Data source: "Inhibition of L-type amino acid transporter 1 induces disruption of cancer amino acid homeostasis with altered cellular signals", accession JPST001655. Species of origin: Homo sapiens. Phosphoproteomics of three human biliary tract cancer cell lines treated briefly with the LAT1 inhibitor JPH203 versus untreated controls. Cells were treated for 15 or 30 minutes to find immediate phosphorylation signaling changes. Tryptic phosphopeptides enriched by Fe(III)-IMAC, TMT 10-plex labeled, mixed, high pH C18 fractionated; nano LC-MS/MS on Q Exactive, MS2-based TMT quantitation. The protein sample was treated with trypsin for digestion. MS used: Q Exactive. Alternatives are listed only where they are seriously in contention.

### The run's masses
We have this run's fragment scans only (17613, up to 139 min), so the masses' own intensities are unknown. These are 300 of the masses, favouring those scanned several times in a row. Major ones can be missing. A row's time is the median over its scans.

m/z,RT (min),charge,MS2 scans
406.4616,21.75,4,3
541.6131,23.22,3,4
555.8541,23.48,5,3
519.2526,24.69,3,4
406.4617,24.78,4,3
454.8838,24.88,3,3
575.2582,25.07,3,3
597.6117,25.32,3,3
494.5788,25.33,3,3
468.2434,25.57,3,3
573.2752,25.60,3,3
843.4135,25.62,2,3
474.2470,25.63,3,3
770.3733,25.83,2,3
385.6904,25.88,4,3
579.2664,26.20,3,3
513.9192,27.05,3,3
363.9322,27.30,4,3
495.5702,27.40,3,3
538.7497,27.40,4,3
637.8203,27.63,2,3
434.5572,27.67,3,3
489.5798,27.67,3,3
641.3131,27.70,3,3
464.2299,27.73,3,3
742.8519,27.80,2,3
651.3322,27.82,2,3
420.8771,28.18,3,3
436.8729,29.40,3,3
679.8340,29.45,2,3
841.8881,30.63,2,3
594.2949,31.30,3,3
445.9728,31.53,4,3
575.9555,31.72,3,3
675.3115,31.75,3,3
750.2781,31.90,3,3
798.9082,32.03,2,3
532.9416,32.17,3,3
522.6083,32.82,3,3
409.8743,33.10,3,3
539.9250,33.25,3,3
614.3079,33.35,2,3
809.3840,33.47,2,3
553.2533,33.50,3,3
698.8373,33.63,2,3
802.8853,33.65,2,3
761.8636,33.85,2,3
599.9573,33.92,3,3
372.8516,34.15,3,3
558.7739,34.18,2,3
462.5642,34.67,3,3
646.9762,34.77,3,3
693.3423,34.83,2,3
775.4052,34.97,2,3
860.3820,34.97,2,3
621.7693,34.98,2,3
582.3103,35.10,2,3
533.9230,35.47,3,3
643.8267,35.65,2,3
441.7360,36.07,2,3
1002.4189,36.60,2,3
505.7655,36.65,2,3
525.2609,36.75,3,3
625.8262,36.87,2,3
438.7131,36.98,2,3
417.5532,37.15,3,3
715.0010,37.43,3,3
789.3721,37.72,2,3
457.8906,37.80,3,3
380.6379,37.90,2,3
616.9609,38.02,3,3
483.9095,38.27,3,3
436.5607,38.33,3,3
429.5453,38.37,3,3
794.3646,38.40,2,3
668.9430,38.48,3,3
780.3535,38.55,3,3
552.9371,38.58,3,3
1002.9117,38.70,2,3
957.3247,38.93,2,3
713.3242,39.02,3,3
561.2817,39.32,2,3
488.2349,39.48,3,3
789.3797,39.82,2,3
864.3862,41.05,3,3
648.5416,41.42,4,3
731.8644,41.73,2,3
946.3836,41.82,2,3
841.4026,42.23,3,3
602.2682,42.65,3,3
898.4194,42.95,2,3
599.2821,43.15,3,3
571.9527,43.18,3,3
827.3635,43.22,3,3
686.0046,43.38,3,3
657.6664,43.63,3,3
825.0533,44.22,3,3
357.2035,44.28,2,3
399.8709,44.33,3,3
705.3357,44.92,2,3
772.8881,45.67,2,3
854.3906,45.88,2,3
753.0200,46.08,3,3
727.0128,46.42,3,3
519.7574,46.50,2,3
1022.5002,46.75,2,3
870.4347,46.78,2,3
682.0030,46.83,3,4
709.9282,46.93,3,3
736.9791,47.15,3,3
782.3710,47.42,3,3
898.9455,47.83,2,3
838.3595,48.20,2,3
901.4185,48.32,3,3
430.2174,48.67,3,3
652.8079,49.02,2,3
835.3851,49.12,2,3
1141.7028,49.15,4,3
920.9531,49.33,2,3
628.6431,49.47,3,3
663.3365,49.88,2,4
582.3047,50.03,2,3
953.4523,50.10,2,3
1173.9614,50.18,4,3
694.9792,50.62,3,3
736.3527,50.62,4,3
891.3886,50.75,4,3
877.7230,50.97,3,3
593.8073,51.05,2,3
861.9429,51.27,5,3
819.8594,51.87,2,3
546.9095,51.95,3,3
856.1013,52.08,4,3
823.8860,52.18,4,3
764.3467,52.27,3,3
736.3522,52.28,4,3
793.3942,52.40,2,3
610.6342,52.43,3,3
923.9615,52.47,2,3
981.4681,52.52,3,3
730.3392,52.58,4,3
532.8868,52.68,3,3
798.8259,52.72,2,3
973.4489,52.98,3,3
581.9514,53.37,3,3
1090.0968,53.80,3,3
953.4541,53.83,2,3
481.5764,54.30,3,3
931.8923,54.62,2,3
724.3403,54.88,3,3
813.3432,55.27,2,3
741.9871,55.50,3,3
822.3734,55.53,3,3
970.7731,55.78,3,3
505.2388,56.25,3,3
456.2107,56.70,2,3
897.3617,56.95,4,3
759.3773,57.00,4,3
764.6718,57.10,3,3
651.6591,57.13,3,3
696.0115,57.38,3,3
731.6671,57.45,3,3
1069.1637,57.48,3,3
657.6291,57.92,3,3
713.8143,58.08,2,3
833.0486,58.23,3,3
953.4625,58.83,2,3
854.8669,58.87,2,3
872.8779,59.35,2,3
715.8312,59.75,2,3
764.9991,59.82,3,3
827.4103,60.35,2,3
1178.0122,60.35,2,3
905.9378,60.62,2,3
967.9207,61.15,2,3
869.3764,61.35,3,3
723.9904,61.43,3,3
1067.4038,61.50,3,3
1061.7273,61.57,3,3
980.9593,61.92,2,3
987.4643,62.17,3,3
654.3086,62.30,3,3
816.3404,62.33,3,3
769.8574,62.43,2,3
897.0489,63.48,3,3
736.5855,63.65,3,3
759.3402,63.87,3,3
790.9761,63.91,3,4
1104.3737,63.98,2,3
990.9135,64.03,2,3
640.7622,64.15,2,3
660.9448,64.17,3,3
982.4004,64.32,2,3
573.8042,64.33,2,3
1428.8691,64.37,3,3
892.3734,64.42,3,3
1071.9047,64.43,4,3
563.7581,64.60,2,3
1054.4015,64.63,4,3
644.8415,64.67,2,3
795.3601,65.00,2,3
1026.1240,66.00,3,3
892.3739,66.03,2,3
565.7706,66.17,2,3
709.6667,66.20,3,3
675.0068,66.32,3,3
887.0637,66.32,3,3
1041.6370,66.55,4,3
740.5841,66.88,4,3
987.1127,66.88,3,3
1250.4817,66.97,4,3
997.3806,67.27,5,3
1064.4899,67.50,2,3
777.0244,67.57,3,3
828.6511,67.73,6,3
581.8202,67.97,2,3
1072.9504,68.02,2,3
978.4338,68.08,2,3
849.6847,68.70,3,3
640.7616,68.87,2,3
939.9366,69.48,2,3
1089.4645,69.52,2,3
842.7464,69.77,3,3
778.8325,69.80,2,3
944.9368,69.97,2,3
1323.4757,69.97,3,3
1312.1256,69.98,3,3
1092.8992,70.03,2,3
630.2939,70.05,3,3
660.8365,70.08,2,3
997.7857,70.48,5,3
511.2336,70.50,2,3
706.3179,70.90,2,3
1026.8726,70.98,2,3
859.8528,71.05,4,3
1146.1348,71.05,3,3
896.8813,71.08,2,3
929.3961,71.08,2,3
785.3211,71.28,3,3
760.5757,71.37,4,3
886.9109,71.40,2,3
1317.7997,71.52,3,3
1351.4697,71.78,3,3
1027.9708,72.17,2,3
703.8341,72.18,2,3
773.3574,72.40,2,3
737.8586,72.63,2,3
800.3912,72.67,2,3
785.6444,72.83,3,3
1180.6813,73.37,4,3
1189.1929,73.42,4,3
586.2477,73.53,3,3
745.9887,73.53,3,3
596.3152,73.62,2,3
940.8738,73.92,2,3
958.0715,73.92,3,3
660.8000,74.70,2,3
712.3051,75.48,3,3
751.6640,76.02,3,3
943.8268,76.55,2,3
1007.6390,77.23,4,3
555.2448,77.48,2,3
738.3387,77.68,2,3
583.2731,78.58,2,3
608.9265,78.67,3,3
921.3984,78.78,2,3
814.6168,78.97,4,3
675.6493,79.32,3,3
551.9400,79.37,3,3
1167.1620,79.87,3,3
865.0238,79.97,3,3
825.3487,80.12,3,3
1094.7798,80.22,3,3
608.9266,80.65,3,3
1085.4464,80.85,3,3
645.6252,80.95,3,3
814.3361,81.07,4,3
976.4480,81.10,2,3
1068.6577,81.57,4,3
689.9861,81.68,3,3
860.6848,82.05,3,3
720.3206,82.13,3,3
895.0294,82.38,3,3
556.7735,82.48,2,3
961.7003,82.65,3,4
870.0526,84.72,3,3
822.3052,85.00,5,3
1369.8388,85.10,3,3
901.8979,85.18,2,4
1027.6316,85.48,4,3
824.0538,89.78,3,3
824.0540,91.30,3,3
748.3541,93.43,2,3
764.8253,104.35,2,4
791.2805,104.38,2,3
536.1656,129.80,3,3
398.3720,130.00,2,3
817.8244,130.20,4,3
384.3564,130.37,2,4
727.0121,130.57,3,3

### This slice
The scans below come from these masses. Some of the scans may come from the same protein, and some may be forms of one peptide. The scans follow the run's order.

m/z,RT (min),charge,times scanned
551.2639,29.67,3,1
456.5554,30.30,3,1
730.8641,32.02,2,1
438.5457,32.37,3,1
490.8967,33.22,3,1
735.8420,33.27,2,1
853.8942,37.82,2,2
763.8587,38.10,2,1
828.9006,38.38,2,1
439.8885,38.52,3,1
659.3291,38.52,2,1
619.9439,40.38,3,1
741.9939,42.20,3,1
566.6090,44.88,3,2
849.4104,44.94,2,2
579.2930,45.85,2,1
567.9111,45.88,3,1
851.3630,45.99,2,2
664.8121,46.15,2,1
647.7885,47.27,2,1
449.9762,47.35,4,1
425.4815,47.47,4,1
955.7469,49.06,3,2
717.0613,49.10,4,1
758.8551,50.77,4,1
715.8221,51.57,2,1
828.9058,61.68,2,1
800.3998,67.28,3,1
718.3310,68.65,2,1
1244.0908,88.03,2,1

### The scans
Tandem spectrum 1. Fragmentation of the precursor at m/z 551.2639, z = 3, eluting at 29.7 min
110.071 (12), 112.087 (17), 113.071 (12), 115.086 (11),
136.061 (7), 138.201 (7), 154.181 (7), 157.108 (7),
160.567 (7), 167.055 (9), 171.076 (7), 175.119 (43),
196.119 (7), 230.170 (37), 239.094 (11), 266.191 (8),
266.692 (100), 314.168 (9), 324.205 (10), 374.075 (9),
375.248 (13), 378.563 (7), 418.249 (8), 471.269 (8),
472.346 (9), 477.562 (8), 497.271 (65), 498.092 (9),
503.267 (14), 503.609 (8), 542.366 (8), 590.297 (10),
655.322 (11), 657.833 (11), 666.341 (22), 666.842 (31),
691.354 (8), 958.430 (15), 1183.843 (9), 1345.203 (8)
Peak assignments: 175.12: y1+; 266.69: y2++; 324.21: y3++; 503.27: b3+; 590.30: b4+; 157.11: y1-H2O+; 418.25: a2+; 112.09: immonium R-NH3; 230.17: whole tag
Proposed sequence: [+229.1629]-SEGSM[+15.9949]S[+79.9663]TDK[+229.1629]R (55%); or [+229.1629]-SEGSM[+15.9949]ST[+79.9663]DK[+229.1629]R (40%)
The doubt is over which residue is modified.

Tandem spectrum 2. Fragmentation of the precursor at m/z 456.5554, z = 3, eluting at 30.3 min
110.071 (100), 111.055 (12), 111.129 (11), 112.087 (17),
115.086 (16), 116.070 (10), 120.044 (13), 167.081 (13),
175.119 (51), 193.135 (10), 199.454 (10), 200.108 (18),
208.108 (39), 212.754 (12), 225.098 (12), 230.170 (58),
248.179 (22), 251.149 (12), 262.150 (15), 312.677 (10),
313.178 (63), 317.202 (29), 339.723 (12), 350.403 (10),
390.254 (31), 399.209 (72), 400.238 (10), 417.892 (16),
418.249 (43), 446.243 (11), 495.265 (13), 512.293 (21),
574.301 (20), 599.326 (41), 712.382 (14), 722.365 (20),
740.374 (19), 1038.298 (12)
Peak assignments: 175.12: y1+; 262.15: y2+; 399.21: y3+; 200.11: y3++; 512.29: y4+; 599.33: y5+; 317.20: b1+; 418.25: b2+; 495.27: y4-NH3+; 400.24: b2-H2O+; 574.30: b4-H3PO4+; 390.25: a2+; 225.10: internal HS; 251.15: internal LH; 110.07: immonium H; 112.09: immonium R-NH3; 230.17: whole tag
Proposed sequence: [+229.1629]-STSS[+79.9663]PSLHSR (80%); or [+229.1629]-STS[+79.9663]SPSLHSR (15%)
The doubt is over which residue is modified.

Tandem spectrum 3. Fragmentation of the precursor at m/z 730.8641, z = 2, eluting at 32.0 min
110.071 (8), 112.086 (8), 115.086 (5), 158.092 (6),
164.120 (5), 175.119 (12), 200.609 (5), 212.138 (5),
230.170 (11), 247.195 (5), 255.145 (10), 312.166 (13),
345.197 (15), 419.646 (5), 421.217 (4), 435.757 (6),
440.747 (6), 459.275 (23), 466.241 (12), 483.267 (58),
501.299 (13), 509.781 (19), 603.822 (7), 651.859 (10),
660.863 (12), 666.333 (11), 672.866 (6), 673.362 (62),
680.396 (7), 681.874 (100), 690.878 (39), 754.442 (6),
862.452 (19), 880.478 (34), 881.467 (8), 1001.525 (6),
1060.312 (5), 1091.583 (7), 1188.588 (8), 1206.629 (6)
Peak assignments: 175.12: y1+; 483.27: y5+; 345.20: b1+; 501.30: b2+; 754.44: b5+; 158.09: y1-NH3+; 255.15: y2-NH3+; 312.17: y3-NH3+; 466.24: y5-NH3+; 666.33: y8-H3PO4+; 862.45: y10-H3PO4+; 509.78: y11-H3PO4++; 680.40: b4-NH3+; 880.48: b7-H3PO4+; 440.75: b7-H3PO4++; 1091.58: b10-H3PO4+; 681.87: parent-H3PO4++; 112.09: immonium R-NH3; 230.17: whole tag
Proposed sequence: [+229.1629]-DRPVGGS[+79.9663]PGGPR (99%)

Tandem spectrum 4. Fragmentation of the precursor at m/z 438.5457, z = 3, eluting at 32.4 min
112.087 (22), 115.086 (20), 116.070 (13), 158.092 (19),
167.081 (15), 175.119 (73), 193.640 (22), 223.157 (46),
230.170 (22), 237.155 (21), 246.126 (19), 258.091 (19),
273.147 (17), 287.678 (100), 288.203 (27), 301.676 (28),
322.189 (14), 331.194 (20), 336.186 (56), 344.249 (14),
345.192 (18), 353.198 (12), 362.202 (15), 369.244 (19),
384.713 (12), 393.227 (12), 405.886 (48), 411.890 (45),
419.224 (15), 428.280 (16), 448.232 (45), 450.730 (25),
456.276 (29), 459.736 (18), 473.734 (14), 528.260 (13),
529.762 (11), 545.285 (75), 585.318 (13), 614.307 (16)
Peak assignments: 175.12: y1+; 288.20: y2+; 448.23: y3+; 545.29: y4+; 273.15: y4++; 193.64: b1++; 237.16: b2++; 301.68: b3++; 158.09: y1-NH3+; 528.26: y4-NH3+; 614.31: y5-H3PO4+; 456.28: b2-NH3+; 585.32: b3-NH3+; 336.19: b4-H3PO4++; 384.71: b5-H3PO4++; 405.89: parent-H3PO4+++; 258.09: internal PC[+57.0215]; 112.09: immonium R-NH3; 230.17: whole tag
Proposed sequence: [+229.1629]-RSES[+79.9663]PC[+57.0215]LR (99%)

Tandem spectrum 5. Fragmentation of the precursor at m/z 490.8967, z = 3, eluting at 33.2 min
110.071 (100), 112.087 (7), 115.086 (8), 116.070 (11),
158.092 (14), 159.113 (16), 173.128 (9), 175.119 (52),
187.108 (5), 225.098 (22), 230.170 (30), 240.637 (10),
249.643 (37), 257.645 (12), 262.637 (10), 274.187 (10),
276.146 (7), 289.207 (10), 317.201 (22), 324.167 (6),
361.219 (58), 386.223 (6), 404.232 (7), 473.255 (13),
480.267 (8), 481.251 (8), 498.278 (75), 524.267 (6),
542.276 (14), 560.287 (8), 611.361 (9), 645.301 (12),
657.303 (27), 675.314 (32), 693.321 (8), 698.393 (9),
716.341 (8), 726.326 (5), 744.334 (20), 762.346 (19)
Peak assignments: 175.12: y1+; 274.19: y2+; 361.22: y3+; 498.28: y4+; 249.64: y4++; 611.36: y5+; 698.39: y6+; 317.20: b1+; 404.23: b2+; 158.09: y1-NH3+; 480.27: y4-H2O+; 481.25: y4-NH3+; 240.64: y4-H2O++; 386.22: b2-H2O+; 473.26: b3-H3PO4+; 560.29: b4-H3PO4+; 675.31: b5-H3PO4+; 762.35: b6-H3PO4+; 289.21: a1+; 159.11: internal SV-CO; 187.11: internal SV; 225.10: internal HS; 324.17: internal HSV; 110.07: immonium H; 112.09: immonium R-NH3; 230.17: whole tag
Proposed sequence: [+229.1629]-SSS[+79.9663]SDSIHSVR (50%); or [+229.1629]-SSSS[+79.9663]DSIHSVR (35%); or [+229.1629]-SS[+79.9663]SSDSIHSVR (5%); or [+229.1629]-SSSSDS[+79.9663]IHSVR (5%)
The doubt is over which residue is modified.

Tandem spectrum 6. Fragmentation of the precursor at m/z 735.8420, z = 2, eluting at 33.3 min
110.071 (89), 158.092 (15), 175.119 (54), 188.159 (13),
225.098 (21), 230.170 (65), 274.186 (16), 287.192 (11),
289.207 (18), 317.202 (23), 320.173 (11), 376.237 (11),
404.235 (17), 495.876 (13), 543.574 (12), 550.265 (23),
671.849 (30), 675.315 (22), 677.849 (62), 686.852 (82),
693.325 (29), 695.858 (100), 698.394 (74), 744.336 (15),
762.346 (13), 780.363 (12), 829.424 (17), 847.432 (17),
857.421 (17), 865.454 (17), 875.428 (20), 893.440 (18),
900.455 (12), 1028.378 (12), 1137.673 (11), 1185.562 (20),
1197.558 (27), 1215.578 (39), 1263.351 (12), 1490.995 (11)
Peak assignments: 175.12: y1+; 274.19: y2+; 698.39: y6+; 900.46: y8+; 317.20: b1+; 404.24: b2+; 158.09: y1-NH3+; 675.32: b5-H3PO4+; 762.35: b6-H3PO4+; 875.43: b7-H3PO4+; 550.27: b9-H3PO4++; 289.21: a1+; 376.24: a2+; 686.85: parent-H3PO4++; 225.10: internal HS; 110.07: immonium H; 230.17: whole tag
Proposed sequence: [+229.1629]-SSS[+79.9663]SDSIHSVR (60%); or [+229.1629]-SSSSDSIHS[+79.9663]VR (35%)
The doubt is over which residue is modified.

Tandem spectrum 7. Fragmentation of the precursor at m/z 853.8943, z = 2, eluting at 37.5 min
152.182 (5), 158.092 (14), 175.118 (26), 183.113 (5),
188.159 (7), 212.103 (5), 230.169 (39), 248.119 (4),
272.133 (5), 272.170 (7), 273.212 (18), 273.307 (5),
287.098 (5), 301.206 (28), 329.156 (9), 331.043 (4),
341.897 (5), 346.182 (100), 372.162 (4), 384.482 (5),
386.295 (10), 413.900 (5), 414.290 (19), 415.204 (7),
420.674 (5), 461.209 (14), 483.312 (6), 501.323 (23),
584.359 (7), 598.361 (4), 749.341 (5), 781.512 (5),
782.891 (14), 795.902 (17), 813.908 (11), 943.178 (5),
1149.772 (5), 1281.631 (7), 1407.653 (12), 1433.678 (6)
Peak assignments: 175.12: y1+; 346.18: y3+; 461.21: y4+; 301.21: b1+; 414.29: b2+; 501.32: b3+; 158.09: y1-NH3+; 272.13: y2-NH3+; 329.16: y3-NH3+; 483.31: b3-H2O+; 584.36: b4-H3PO4+; 273.21: a1+; 386.30: a2+; 287.10: internal N[+0.9840]GN; 230.17: whole tag
Proposed sequence: [+229.1629]-ALST[+79.9663]TSSSTTN[+0.9840]GNR (80%)

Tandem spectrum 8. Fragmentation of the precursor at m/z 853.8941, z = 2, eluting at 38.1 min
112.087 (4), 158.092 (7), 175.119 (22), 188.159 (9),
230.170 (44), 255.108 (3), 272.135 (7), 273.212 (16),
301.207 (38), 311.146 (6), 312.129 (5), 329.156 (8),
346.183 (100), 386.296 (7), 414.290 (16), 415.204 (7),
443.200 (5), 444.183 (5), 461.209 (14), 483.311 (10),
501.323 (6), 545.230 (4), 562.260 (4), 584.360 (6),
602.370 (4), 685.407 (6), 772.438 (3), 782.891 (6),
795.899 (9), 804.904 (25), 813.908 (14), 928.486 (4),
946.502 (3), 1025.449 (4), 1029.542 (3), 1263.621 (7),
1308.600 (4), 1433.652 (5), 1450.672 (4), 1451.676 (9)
Peak assignments: 175.12: y1+; 346.18: y3+; 461.21: y4+; 562.26: y5+; 301.21: b1+; 414.29: b2+; 501.32: b3+; 602.37: b4+; 158.09: y1-NH3+; 272.14: y2-NH3+; 329.16: y3-NH3+; 443.20: y4-H2O+; 444.18: y4-NH3+; 545.23: y5-NH3+; 1308.60: y13-H3PO4+; 483.31: b3-H2O+; 584.36: b4-H2O+; 685.41: b5-H2O+; 772.44: b6-H3PO4+; 946.50: b8-H3PO4+; 1263.62: b11-H3PO4+; 273.21: a1+; 386.30: a2+; 804.90: parent-H3PO4++; 112.09: immonium R-NH3; 230.17: whole tag
Proposed sequence: [+229.1629]-ALSTTS[+79.9663]SSTTN[+0.9840]GNR (90%)

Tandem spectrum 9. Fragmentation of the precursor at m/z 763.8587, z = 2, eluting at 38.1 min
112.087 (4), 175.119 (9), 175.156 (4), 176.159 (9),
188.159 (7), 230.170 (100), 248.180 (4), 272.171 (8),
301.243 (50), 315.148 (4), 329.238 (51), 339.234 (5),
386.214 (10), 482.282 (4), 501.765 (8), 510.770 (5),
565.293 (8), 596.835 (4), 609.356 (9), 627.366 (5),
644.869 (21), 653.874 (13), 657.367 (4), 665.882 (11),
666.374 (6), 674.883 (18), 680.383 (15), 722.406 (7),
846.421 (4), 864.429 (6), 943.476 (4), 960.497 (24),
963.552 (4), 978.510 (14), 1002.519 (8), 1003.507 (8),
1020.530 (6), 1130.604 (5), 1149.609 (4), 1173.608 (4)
Peak assignments: 175.12: y1+; 386.21: y3+; 329.24: b1+; 960.50: b7+; 722.41: y6-H3PO4+; 609.36: b5-H3PO4+; 943.48: b7-NH3+; 301.24: a1+; 112.09: immonium R-NH3; 230.17: whole tag
Proposed sequence: [+229.1629]-VPGGS[+79.9663]PRT[+79.9663]PNR (99%)

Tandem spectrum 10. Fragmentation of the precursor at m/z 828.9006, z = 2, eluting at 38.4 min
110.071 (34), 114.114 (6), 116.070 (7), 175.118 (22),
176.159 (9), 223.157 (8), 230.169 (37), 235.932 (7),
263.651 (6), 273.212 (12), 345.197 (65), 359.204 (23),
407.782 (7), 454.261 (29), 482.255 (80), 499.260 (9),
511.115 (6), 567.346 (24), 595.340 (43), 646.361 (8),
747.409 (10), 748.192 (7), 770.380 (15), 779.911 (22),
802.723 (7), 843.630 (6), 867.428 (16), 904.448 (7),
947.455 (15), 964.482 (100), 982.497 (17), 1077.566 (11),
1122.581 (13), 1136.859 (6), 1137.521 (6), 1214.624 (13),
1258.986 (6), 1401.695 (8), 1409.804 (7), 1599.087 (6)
Peak assignments: 175.12: y1+; 359.20: y3+; 345.20: b1+; 482.26: b2+; 595.34: b3+; 499.26: y5-H3PO4+; 770.38: y8-H3PO4+; 867.43: y9-H3PO4+; 964.48: y10-H3PO4+; 1077.57: y11-H3PO4+; 1214.62: y12-H3PO4+; 454.26: a2+; 567.35: a3+; 779.91: parent-H3PO4++; 110.07: immonium H; 230.17: whole tag
Proposed sequence: [+229.1629]-DHLPPPSSAS[+79.9663]PSR (90%); or [+229.1629]-DHLPPPSS[+79.9663]ASPSR (5%)
The doubt is over which residue is modified.

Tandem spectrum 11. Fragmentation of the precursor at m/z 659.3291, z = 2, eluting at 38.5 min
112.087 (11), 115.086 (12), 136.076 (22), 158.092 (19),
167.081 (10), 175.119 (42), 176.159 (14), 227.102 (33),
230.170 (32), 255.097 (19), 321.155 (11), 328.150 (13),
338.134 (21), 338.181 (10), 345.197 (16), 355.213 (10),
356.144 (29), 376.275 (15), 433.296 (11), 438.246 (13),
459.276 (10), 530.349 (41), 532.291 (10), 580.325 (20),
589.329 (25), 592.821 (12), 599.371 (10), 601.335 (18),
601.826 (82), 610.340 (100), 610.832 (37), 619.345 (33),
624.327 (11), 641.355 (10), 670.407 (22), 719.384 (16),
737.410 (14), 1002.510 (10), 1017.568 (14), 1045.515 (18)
Peak assignments: 175.12: y1+; 338.18: y2+; 345.20: b1+; 158.09: y1-NH3+; 321.16: y2-NH3+; 719.38: y6-H3PO4+; 438.25: y7-H3PO4++; 641.36: b4-H3PO4+; 610.34: parent-H3PO4++; 112.09: immonium R-NH3; 136.08: immonium Y; 230.17: whole tag
Proposed sequence: [+229.1629]-DRAS[+79.9663]LQYR (99%)

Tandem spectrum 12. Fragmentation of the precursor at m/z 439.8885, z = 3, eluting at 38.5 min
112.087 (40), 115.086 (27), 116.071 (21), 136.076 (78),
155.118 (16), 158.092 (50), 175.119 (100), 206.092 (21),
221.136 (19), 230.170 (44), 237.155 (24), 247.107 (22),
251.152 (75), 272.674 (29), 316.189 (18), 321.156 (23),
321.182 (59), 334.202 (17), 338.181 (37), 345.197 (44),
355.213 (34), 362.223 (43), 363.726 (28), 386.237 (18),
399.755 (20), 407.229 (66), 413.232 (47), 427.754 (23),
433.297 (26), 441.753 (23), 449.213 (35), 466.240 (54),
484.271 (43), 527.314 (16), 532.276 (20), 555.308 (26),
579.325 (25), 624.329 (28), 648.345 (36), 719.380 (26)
The same neutral mass as scan 11, at another charge and at about the same time. Shared peaks include scan 11's b1+, y1+ and y2+.
Peak assignments: 175.12: y1+; 338.18: y2+; 466.24: y3+; 579.33: y4+; 345.20: b1+; 251.15: b2++; 158.09: y1-NH3+; 321.16: y2-NH3+; 449.21: y3-NH3+; 648.35: y5-H3PO4+; 719.38: y6-H3PO4+; 484.27: b2-NH3+; 555.31: b3-NH3+; 321.18: b4-H3PO4++; 441.75: b6-H3PO4++; 407.23: parent-H3PO4+++; 112.09: immonium R-NH3; 136.08: immonium Y; 230.17: whole tag
Proposed sequence: [+229.1629]-DRAS[+79.9663]LQYR (99%)

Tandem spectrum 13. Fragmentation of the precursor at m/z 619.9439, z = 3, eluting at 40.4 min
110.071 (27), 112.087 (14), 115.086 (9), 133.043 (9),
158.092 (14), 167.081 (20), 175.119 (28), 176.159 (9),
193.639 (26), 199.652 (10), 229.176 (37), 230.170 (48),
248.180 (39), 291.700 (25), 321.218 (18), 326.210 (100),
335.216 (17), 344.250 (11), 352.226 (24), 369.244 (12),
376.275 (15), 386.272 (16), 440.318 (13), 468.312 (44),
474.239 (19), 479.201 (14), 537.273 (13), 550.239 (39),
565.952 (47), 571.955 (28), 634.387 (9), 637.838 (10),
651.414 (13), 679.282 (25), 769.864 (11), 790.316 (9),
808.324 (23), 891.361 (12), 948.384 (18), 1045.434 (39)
Peak assignments: 175.12: y1+; 479.20: y4+; 550.24: y5+; 679.28: y6+; 808.32: y7+; 386.27: b1+; 193.64: b1++; 291.70: b3++; 158.09: y1-NH3+; 790.32: y7-H2O+; 891.36: y8-CH4SO+; 948.38: y9-CH4SO+; 1045.43: y10-CH4SO+; 468.31: b2-NH3+; 651.41: b4-H3PO4+; 326.21: b4-H3PO4++; 112.09: immonium R-NH3; 133.04: immonium C(cam); 230.17: whole tag
Proposed sequence: [+229.1629]-RVPS[+79.9663]PGM[+15.9949]EEAGC[+57.0215]SR (99%)

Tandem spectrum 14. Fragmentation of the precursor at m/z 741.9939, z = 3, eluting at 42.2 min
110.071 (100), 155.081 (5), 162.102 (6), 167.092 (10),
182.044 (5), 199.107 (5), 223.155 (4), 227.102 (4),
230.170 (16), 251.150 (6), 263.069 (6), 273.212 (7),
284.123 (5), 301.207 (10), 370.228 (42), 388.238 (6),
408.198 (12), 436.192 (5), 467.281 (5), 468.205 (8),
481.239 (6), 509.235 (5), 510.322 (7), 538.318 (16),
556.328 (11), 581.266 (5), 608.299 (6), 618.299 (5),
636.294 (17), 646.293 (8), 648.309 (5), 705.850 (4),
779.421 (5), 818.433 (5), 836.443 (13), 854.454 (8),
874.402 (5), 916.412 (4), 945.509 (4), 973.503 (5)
Peak assignments: 301.21: b1+; 468.21: b2+; 636.29: b4+; 263.07: y2-NH3+; 581.27: y5-CH4SO+; 370.23: b2-H3PO4+; 467.28: b3-H3PO4+; 538.32: b4-H3PO4+; 779.42: b7-H3PO4+; 836.44: b8-H3PO4+; 916.41: b8-H2O+; 973.50: b9-H3PO4+; 705.85: b14-H3PO4++; 273.21: a1+; 608.30: a4+; 155.08: internal PG; 199.11: internal PE-CO; 223.16: internal HL-CO; 227.10: internal PE; 251.15: internal HL; 284.12: internal PEG; 436.19: internal PGSGH; 509.24: internal PEGPGA; 110.07: immonium H; 230.17: whole tag
Proposed sequence: [+229.1629]-AS[+79.9663]PAPGSGHPEGPGAHLDM[+15.9949]N (90%)

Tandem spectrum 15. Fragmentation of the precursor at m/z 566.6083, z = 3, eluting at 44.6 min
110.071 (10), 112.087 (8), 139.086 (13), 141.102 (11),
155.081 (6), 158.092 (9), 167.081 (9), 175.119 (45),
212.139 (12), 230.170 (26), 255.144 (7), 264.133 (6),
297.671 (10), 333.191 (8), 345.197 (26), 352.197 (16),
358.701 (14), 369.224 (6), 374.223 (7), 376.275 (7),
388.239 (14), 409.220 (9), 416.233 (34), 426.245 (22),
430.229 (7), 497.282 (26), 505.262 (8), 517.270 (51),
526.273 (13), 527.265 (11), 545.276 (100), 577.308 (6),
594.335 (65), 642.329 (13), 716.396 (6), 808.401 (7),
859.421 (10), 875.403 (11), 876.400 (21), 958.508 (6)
Peak assignments: 175.12: y1+; 369.22: y3+; 426.25: y4+; 497.28: y5+; 594.34: y6+; 297.67: y6++; 345.20: b1+; 416.23: b2+; 545.28: b3+; 642.33: b4+; 158.09: y1-NH3+; 255.14: y2-NH3+; 352.20: y3-NH3+; 409.22: y4-NH3+; 577.31: y6-NH3+; 958.51: y10-H3PO4+; 527.27: b3-H2O+; 808.40: b6-H3PO4+; 388.24: a2+; 155.08: internal GP; 112.09: immonium R-NH3; 230.17: whole tag
Proposed sequence: [+229.1629]-DAEPPS[+79.9663]PTPAGPPR (60%); or [+229.1629]-DAEPPSPT[+79.9663]PAGPPR (40%)
The doubt is over which residue is modified.

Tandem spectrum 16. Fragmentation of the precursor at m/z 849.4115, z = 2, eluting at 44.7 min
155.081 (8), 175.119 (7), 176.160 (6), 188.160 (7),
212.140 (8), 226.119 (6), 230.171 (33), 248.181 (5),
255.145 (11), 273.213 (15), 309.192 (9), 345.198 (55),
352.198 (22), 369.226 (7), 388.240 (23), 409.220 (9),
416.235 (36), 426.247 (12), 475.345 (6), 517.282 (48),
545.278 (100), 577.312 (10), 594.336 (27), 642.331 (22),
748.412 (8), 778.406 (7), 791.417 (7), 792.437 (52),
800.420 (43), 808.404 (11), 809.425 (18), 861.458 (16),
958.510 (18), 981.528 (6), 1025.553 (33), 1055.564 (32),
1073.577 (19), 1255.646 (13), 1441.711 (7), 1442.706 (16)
Peak assignments: 175.12: y1+; 369.23: y3+; 426.25: y4+; 594.34: y6+; 792.44: y8+; 345.20: b1+; 416.24: b2+; 545.28: b3+; 642.33: b4+; 255.15: y2-NH3+; 352.20: y3-NH3+; 409.22: y4-NH3+; 577.31: y6-NH3+; 861.46: y9-H3PO4+; 958.51: y10-H3PO4+; 1055.56: y11-H3PO4+; 1255.65: y13-H3PO4+; 808.40: b6-H3PO4+; 388.24: a2+; 517.28: a3+; 800.42: parent-H3PO4++; 155.08: internal GP; 226.12: internal PAG; 230.17: whole tag
Proposed sequence: [+229.1629]-DAEPPS[+79.9663]PTPAGPPR (98%)

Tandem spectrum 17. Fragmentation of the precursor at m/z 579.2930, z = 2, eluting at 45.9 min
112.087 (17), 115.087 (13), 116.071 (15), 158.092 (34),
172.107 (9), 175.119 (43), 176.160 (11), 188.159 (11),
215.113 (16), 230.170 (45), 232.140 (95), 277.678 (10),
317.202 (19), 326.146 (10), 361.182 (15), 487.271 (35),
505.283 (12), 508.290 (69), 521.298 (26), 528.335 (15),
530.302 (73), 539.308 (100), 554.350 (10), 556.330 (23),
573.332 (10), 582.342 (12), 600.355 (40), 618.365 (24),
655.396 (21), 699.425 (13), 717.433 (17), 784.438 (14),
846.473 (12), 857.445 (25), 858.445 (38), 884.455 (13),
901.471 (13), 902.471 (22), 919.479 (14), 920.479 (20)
Peak assignments: 175.12: y1+; 232.14: y2+; 361.18: y3+; 573.33: y5+; 317.20: b1+; 158.09: y1-NH3+; 215.11: y2-NH3+; 487.27: b3-H3PO4+; 600.36: b4-H3PO4+; 699.43: b5-H3PO4+; 530.30: parent-H3PO4++; 112.09: immonium R-NH3; 230.17: whole tag
Proposed sequence: [+229.1629]-STS[+79.9663]LVEGR (75%); or [+229.1629]-ST[+79.9663]SLVEGR (20%)
The doubt is over which residue is modified.

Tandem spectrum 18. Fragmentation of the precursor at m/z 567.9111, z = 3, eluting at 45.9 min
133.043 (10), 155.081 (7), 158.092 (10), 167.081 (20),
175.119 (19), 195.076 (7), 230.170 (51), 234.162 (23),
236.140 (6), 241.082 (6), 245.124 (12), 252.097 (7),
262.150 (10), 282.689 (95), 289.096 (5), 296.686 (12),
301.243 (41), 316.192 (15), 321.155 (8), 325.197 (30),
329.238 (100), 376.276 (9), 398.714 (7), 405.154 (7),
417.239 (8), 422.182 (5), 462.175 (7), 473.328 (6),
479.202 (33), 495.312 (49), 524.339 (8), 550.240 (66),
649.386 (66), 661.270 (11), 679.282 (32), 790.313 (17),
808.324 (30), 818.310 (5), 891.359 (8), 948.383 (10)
Relative to scan 13, the neutral mass is about 156.10 Da lighter. The peaks in common include that scan's y1+, y4+, y5+, y6+ and y7+.
Peak assignments: 175.12: y1+; 262.15: y2+; 422.18: y3+; 479.20: y4+; 550.24: y5+; 679.28: y6+; 808.32: y7+; 329.24: b1+; 158.09: y1-NH3+; 245.12: y2-NH3+; 405.15: y3-NH3+; 462.18: y4-NH3+; 661.27: y6-H2O+; 790.31: y7-H2O+; 891.36: y8-CH4SO+; 948.38: y9-CH4SO+; 495.31: b3-H3PO4+; 649.39: b5-H3PO4+; 301.24: a1+; 155.08: internal PG; 289.10: internal AGC[+57.0215]; 133.04: immonium C(cam); 230.17: whole tag
Proposed sequence: [+229.1629]-VPS[+79.9663]PGM[+15.9949]EEAGC[+57.0215]SR (99%)

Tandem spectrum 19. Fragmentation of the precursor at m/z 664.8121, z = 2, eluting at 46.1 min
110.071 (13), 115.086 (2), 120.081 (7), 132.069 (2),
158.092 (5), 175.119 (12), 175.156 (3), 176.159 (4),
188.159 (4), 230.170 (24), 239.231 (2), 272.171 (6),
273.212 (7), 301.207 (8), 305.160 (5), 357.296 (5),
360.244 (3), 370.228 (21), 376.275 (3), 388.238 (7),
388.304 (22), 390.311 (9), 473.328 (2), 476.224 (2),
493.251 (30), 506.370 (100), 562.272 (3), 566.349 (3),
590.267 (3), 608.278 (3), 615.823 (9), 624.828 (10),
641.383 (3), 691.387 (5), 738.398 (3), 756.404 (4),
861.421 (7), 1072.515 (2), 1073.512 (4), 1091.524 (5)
Peak assignments: 175.12: y1+; 493.25: y4+; 608.28: y5+; 861.42: y8+; 301.21: b1+; 158.09: y1-NH3+; 305.16: y2-NH3+; 476.22: y4-NH3+; 590.27: y5-H2O+; 370.23: b2-H3PO4+; 566.35: b4-H3PO4+; 738.40: b6-H3PO4+; 273.21: a1+; 615.82: parent-H3PO4++; 120.08: immonium F; 230.17: whole tag
Proposed sequence: [+229.1629]-AS[+79.9663]PVGDGNFR (99%)

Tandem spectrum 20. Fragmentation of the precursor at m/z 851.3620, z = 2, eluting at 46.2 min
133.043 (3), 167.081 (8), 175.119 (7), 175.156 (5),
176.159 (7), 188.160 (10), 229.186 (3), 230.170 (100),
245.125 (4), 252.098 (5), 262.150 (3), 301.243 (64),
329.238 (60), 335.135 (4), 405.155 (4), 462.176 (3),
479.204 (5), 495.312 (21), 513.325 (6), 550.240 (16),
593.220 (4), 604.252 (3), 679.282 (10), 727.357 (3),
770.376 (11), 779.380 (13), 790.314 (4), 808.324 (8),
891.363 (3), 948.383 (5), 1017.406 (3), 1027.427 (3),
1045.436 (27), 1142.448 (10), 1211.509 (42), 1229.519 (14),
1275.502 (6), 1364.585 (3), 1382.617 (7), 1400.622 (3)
The same neutral mass as scan 18, at another charge and at about the same time. Shared peaks include scan 18's b1+, y1+, y2+, y4+, y5+, y6+ and y7+.
Peak assignments: 175.12: y1+; 262.15: y2+; 479.20: y4+; 550.24: y5+; 679.28: y6+; 808.32: y7+; 329.24: b1+; 245.13: y2-NH3+; 405.16: y3-NH3+; 462.18: y4-NH3+; 790.31: y7-H2O+; 891.36: y8-CH4SO+; 948.38: y9-CH4SO+; 1045.44: y10-CH4SO+; 1275.50: y12-H3PO4+; 495.31: b3-H3PO4+; 301.24: a1+; 133.04: immonium C(cam); 230.17: whole tag
Proposed sequence: [+229.1629]-VPS[+79.9663]PGM[+15.9949]EEAGC[+57.0215]SR (99%)

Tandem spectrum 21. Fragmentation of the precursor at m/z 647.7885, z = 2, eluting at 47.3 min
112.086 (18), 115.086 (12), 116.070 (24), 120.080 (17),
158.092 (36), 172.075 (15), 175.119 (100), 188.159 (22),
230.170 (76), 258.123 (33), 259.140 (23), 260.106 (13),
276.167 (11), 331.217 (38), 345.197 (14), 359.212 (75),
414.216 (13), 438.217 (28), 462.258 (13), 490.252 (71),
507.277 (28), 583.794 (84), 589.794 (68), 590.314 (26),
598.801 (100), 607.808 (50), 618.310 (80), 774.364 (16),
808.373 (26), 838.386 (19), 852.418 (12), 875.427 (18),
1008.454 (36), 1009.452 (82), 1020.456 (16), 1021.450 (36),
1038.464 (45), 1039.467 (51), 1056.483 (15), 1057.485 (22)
Peak assignments: 175.12: y1+; 276.17: y2+; 359.21: b1+; 490.25: b2+; 618.31: b3+; 158.09: y1-NH3+; 259.14: y2-NH3+; 838.39: y7-H3PO4+; 774.36: b5-H3PO4+; 331.22: a1+; 462.26: a2+; 590.31: a3+; 598.80: parent-H3PO4++; 260.11: internal MQ; 112.09: immonium R-NH3; 120.08: immonium F; 230.17: whole tag
Proposed sequence: [+229.1629]-EMQSS[+79.9663]FTR (60%); or [+229.1629]-EMQS[+79.9663]SFTR (40%)
The doubt is over which residue is modified.

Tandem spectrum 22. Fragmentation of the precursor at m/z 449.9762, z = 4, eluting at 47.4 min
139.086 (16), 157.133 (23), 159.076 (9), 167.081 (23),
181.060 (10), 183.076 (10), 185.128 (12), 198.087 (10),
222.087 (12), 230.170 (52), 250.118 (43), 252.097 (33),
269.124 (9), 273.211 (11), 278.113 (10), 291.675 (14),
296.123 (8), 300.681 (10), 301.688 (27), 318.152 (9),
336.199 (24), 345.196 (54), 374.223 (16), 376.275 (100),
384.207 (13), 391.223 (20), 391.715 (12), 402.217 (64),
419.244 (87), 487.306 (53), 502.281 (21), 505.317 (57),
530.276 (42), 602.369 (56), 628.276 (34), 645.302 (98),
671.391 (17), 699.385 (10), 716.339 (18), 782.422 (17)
Peak assignments: 376.28: y1+; 505.32: y2+; 602.37: y3+; 301.69: y3++; 345.20: b1+; 402.22: b2+; 530.28: b3+; 645.30: b4+; 716.34: b5+; 487.31: y2-H2O+; 671.39: y4-H3PO4+; 336.20: y4-H3PO4++; 384.21: b2-H2O+; 628.28: b4-NH3+; 374.22: a2+; 502.28: a3+; 157.13: internal AI-CO; 185.13: internal AI; 230.17: whole tag
Proposed sequence: [+229.1629]-DGQDAIAQS[+79.9663]PEK[+229.1629] (99%)

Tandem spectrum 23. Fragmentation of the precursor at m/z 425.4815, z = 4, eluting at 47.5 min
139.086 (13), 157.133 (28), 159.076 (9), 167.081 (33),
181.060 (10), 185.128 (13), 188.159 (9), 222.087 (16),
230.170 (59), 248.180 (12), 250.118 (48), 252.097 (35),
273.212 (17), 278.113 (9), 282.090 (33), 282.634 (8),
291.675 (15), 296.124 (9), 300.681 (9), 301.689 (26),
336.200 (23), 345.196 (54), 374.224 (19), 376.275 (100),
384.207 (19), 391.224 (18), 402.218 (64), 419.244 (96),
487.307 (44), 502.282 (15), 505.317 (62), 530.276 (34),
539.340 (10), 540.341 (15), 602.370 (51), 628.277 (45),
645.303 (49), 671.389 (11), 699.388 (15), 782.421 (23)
Compared with scan 22, this peptide measures about 97.98 Da lighter. Recurring here: scan 22's b1+, b2+, b3+, b4+, y1+, y2+, y3+ and y3++.
Peak assignments: 376.28: y1+; 505.32: y2+; 602.37: y3+; 301.69: y3++; 671.39: y4+; 336.20: y4++; 345.20: b1+; 402.22: b2+; 530.28: b3+; 645.30: b4+; 487.31: y2-H2O+; 782.42: y5-NH3+; 391.22: y5-H2O++; 384.21: b2-H2O+; 628.28: b4-NH3+; 374.22: a2+; 502.28: a3+; 139.09: internal S[-18.0106]P-CO; 157.13: internal AI-CO; 167.08: internal S[-18.0106]P; 185.13: internal AI; 278.11: internal S[-18.0106]PE-H2O; 296.12: internal S[-18.0106]PE; 230.17: whole tag
Proposed sequence: [+229.1629]-DGQDAIAQS[-18.0106]PEK[+229.1629] (90%)

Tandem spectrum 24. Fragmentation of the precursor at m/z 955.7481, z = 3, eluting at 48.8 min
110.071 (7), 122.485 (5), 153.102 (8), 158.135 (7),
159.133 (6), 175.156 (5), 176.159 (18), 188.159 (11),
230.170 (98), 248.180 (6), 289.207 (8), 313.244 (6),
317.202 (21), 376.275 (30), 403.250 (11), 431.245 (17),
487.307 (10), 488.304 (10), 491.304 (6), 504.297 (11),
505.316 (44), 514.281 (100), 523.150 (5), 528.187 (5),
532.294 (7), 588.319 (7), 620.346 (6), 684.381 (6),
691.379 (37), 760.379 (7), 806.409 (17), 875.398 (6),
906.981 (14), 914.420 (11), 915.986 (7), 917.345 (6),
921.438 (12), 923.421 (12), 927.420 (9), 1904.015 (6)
Peak assignments: 376.28: y1+; 505.32: y2+; 620.35: y3+; 691.38: y4+; 806.41: y5+; 921.44: y6+; 927.42: y12++; 317.20: b1+; 431.25: b2+; 487.31: y2-H2O+; 514.28: b3-H3PO4+; 914.42: b7-H3PO4+; 289.21: a1+; 403.25: a2+; 588.32: internal DK[+229.1629]D; 230.17: whole tag
Proposed sequence: [+229.1629]-SNT[+79.9663]PMGDK[+229.1629]DDDDDDDADEK[+229.1629] (99%)

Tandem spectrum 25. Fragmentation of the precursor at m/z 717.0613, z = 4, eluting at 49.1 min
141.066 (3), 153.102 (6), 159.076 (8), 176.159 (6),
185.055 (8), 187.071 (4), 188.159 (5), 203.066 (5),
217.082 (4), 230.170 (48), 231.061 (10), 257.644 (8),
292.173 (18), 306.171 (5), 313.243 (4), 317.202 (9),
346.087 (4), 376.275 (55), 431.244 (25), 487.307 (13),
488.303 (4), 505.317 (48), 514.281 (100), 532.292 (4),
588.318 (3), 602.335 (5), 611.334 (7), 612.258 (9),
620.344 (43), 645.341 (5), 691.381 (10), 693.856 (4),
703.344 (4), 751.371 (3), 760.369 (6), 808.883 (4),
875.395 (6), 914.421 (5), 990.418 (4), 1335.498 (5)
Same neutral mass as scan 24, at another charge and at about the same time. Shared peaks include that scan's b1+, b2+, y1+, y2+, y3+ and y4+.
Peak assignments: 376.28: y1+; 505.32: y2+; 620.34: y3+; 691.38: y4+; 317.20: b1+; 431.24: b2+; 612.26: b3+; 487.31: y2-H2O+; 602.34: y3-H2O+; 514.28: b3-H3PO4+; 611.33: b4-H3PO4+; 914.42: b7-H3PO4+; 693.86: b9-H3PO4++; 751.37: b10-H3PO4++; 808.88: b11-H3PO4++; 159.08: internal DA-CO; 187.07: internal DA; 203.07: internal DD-CO; 231.06: internal DD; 346.09: internal DDD; 588.32: internal DK[+229.1629]D; 645.34: internal GDK[+229.1629]D; 703.34: internal DK[+229.1629]DD; 230.17: whole tag
Proposed sequence: [+229.1629]-SNT[+79.9663]PMGDK[+229.1629]DDDDDDDADEK[+229.1629] (99%)

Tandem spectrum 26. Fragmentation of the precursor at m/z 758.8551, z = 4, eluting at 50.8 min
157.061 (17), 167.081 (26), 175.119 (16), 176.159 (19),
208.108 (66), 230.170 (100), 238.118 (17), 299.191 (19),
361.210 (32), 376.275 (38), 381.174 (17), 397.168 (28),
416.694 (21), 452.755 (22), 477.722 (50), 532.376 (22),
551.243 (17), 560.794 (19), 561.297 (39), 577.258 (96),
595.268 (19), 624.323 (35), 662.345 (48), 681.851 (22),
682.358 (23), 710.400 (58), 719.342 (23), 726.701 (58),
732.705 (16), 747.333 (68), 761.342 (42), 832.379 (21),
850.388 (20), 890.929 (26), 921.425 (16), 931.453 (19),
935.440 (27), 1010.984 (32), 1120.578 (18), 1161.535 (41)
Peak assignments: 376.28: y1+; 532.38: y2+; 1120.58: y8+; 560.79: y8++; 681.85: y10++; 397.17: b1+; 595.27: b3+; 850.39: b6+; 921.43: b7+; 577.26: b3-H2O+; 761.34: b5-H2O+; 832.38: b6-H2O+; 230.17: whole tag; 682.36: y10++ isotope
Proposed sequence: [+229.1629]-S[+79.9663]PTPSAASSSASNSELEAGSEEDRK[+229.1629] (90%)

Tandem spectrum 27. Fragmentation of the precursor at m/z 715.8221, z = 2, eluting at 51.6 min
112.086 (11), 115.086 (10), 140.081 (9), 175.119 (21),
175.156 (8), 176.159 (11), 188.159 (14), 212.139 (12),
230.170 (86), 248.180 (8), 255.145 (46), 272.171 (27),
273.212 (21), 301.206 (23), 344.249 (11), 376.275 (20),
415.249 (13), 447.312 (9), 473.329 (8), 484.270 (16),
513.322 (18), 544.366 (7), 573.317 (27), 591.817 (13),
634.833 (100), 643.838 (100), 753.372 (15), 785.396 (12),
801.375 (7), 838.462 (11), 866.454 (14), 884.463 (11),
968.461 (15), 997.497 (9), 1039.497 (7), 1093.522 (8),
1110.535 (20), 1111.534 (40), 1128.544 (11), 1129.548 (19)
Peak assignments: 175.12: y1+; 272.17: y2+; 573.32: y5+; 301.21: b1+; 415.25: b2+; 255.15: y2-NH3+; 785.40: y7-CH4SO+; 484.27: b3-H3PO4+; 273.21: a1+; 112.09: immonium R-NH3; 230.17: whole tag
Proposed sequence: [+229.1629]-ANS[+79.9663]M[+15.9949]EGLMPR (80%); or [+229.1629]-ANS[+79.9663]MEGLM[+15.9949]PR (20%)
The doubt is over which residue is modified.

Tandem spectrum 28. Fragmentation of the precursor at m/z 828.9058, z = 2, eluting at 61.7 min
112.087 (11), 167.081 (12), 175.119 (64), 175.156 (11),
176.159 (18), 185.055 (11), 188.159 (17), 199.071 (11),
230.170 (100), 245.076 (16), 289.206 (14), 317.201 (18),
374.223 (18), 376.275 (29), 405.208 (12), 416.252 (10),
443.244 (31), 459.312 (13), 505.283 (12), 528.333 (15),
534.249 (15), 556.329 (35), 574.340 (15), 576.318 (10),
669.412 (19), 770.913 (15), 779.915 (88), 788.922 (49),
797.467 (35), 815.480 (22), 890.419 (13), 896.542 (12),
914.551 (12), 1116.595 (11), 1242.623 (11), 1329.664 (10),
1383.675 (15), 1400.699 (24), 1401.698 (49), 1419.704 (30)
Peak assignments: 175.12: y1+; 405.21: y3+; 534.25: y4+; 890.42: y7+; 1116.60: y9+; 317.20: b1+; 374.22: b2+; 1242.62: y11-H3PO4+; 443.24: b3-H3PO4+; 556.33: b4-H3PO4+; 669.41: b5-H3PO4+; 797.47: b6-H3PO4+; 896.54: b7-H3PO4+; 289.21: a1+; 779.92: parent-H3PO4++; 112.09: immonium R-NH3; 230.17: whole tag
Proposed sequence: [+229.1629]-SGS[+79.9663]LLQVEETER (99%)

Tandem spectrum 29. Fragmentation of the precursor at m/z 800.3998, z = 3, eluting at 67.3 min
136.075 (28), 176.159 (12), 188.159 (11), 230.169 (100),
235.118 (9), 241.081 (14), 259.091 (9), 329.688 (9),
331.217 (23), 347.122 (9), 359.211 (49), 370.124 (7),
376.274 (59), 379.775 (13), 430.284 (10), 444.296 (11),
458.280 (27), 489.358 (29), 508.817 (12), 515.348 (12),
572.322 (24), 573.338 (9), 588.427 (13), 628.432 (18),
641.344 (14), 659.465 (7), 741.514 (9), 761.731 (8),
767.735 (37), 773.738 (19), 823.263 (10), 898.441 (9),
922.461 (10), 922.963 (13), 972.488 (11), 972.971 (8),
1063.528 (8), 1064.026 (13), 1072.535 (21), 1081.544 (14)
Peak assignments: 376.27: y1+; 379.78: y4++; 444.30: y5++; 508.82: y6++; 573.34: y7++; 359.21: b1+; 458.28: b2+; 572.32: b3+; 515.35: y2-NH3+; 628.43: y3-NH3+; 741.51: y4-NH3+; 922.46: y13-H3PO4++; 641.34: b4-H3PO4+; 898.44: b6-H3PO4+; 331.22: a1+; 430.28: a2+; 767.74: parent-H3PO4+++; 241.08: internal EE-H2O; 259.09: internal EE; 230.17: whole tag; 922.96: y13-H3PO4++ isotope
Proposed sequence: [+229.1629]-EVNS[+79.9663]QEEEEEELLRK[+229.1629] (99%)

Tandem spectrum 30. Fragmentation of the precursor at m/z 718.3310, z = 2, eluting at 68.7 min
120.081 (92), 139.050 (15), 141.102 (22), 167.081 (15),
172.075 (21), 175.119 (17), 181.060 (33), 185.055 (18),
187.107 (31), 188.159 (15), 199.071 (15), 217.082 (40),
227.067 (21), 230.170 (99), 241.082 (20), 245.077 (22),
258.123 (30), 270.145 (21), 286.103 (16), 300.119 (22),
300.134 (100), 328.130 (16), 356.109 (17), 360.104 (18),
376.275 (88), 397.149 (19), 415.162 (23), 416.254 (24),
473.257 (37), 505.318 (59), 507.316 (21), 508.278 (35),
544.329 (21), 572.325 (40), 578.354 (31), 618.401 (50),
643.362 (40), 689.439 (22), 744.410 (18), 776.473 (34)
Peak assignments: 376.28: y1+; 505.32: y2+; 618.40: y3+; 689.44: y4+; 776.47: y5+; 217.08: b2+; 199.07: b2-H2O+; 120.08: immonium F; 230.17: whole tag
Proposed sequence: [+42.0106]-SSFS[+79.9663]ESALEK[+229.1629] (90%)

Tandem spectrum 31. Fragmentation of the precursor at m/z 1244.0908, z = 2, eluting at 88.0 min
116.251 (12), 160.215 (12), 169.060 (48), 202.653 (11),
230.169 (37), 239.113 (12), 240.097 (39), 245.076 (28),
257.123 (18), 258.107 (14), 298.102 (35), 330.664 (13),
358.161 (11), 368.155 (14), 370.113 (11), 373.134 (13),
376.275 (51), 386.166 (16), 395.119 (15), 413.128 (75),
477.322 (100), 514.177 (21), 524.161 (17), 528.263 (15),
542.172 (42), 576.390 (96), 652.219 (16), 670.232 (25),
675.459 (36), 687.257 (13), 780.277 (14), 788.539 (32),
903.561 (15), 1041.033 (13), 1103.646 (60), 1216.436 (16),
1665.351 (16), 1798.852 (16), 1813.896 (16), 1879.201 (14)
Peak assignments: none made
Proposed sequence: no confident match

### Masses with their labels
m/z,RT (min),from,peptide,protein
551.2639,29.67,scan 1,[+229.1629]-SEGSM[+15.9949]S[+79.9663]TDK[+229.1629]R (site uncertain),SLTM
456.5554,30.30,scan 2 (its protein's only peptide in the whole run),[+229.1629]-STSS[+79.9663]PSLHSR (site uncertain),ANAPC1 (rests on one peptide)
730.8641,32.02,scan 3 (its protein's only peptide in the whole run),[+229.1629]-DRPVGGS[+79.9663]PGGPR,ZNRF2 (rests on one peptide)
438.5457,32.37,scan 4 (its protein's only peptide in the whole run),[+229.1629]-RSES[+79.9663]PC[+57.0215]LR,SATB2 (rests on one peptide)
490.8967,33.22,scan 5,[+229.1629]-SSS[+79.9663]SDSIHSVR (site uncertain),SSH1
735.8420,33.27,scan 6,[+229.1629]-SSS[+79.9663]SDSIHSVR (site uncertain),SSH1
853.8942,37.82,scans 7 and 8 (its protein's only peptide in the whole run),[+229.1629]-ALSTTS[+79.9663]SSTTN[+0.9840]GNR,CCM2 (rests on one peptide)
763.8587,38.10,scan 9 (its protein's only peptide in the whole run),[+229.1629]-VPGGS[+79.9663]PRT[+79.9663]PNR,DYNC1LI1 (rests on one peptide)
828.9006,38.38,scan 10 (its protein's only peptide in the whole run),[+229.1629]-DHLPPPSSAS[+79.9663]PSR (site uncertain),UVSSA (rests on one peptide)
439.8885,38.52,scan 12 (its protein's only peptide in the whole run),[+229.1629]-DRAS[+79.9663]LQYR,LEMD3 (rests on one peptide)
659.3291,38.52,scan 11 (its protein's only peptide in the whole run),[+229.1629]-DRAS[+79.9663]LQYR,LEMD3 (rests on one peptide)
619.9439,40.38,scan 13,[+229.1629]-RVPS[+79.9663]PGM[+15.9949]EEAGC[+57.0215]SR,UIMC1
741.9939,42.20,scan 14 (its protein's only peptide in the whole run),[+229.1629]-AS[+79.9663]PAPGSGHPEGPGAHLDM[+15.9949]N,TOMM70 (rests on one peptide)
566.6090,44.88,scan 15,[+229.1629]-DAEPPS[+79.9663]PTPAGPPR (site uncertain),ADCY6
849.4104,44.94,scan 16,[+229.1629]-DAEPPS[+79.9663]PTPAGPPR,ADCY6
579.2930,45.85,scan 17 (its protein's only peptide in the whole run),[+229.1629]-STS[+79.9663]LVEGR (site uncertain),ZFP36 (rests on one peptide)
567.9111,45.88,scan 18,[+229.1629]-VPS[+79.9663]PGM[+15.9949]EEAGC[+57.0215]SR,UIMC1
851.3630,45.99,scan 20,[+229.1629]-VPS[+79.9663]PGM[+15.9949]EEAGC[+57.0215]SR,UIMC1
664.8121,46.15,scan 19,[+229.1629]-AS[+79.9663]PVGDGNFR,C2CD5
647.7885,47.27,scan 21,[+229.1629]-EMQSS[+79.9663]FTR (site uncertain),UIMC1
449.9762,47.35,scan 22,[+229.1629]-DGQDAIAQS[+79.9663]PEK[+229.1629],SLTM
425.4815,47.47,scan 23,[+229.1629]-DGQDAIAQS[-18.0106]PEK[+229.1629],SLTM
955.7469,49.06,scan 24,[+229.1629]-SNT[+79.9663]PMGDK[+229.1629]DDDDDDDADEK[+229.1629],UBR4
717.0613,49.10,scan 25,[+229.1629]-SNT[+79.9663]PMGDK[+229.1629]DDDDDDDADEK[+229.1629],UBR4
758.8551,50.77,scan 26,[+229.1629]-S[+79.9663]PTPSAASSSASNSELEAGSEEDRK[+229.1629],SSH1
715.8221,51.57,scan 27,[+229.1629]-ANS[+79.9663]M[+15.9949]EGLMPR (site uncertain),ADCY6
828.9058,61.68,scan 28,[+229.1629]-SGS[+79.9663]LLQVEETER,SSH1
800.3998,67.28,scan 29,[+229.1629]-EVNS[+79.9663]QEEEEEELLRK[+229.1629],UIMC1
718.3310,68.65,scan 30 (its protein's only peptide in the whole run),[+42.0106]-SSFS[+79.9663]ESALEK[+229.1629],RPRD1B (rests on one peptide)
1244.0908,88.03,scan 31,unassigned,-

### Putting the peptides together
- Scans 1, 22 and 23: 2 peptides of SAFB-like transcription modulator (SLTM, Q9NWH9). These scans cover residues 281-292 and 885-894 of its 1034 residues.
- Scans 5, 6, 26 and 28: 3 peptides of Protein phosphatase Slingshot homolog 1 (SSH1, Q8WYL5). These scans cover residues 9-33, 581-592 and 935-945 of its 1049 residues.
- Scans 13, 18, 20, 21 and 29: 4 peptides of BRCA1-A complex subunit RAP80 (UIMC1, Q96RL1). These scans cover residues 98-112 and 650-671 of its 719 residues.
- Scans 15, 16 and 27: 2 peptides of Adenylate cyclase type 6 (ADCY6, O43306). These scans cover residues 49-62 and 574-583 of its 1168 residues.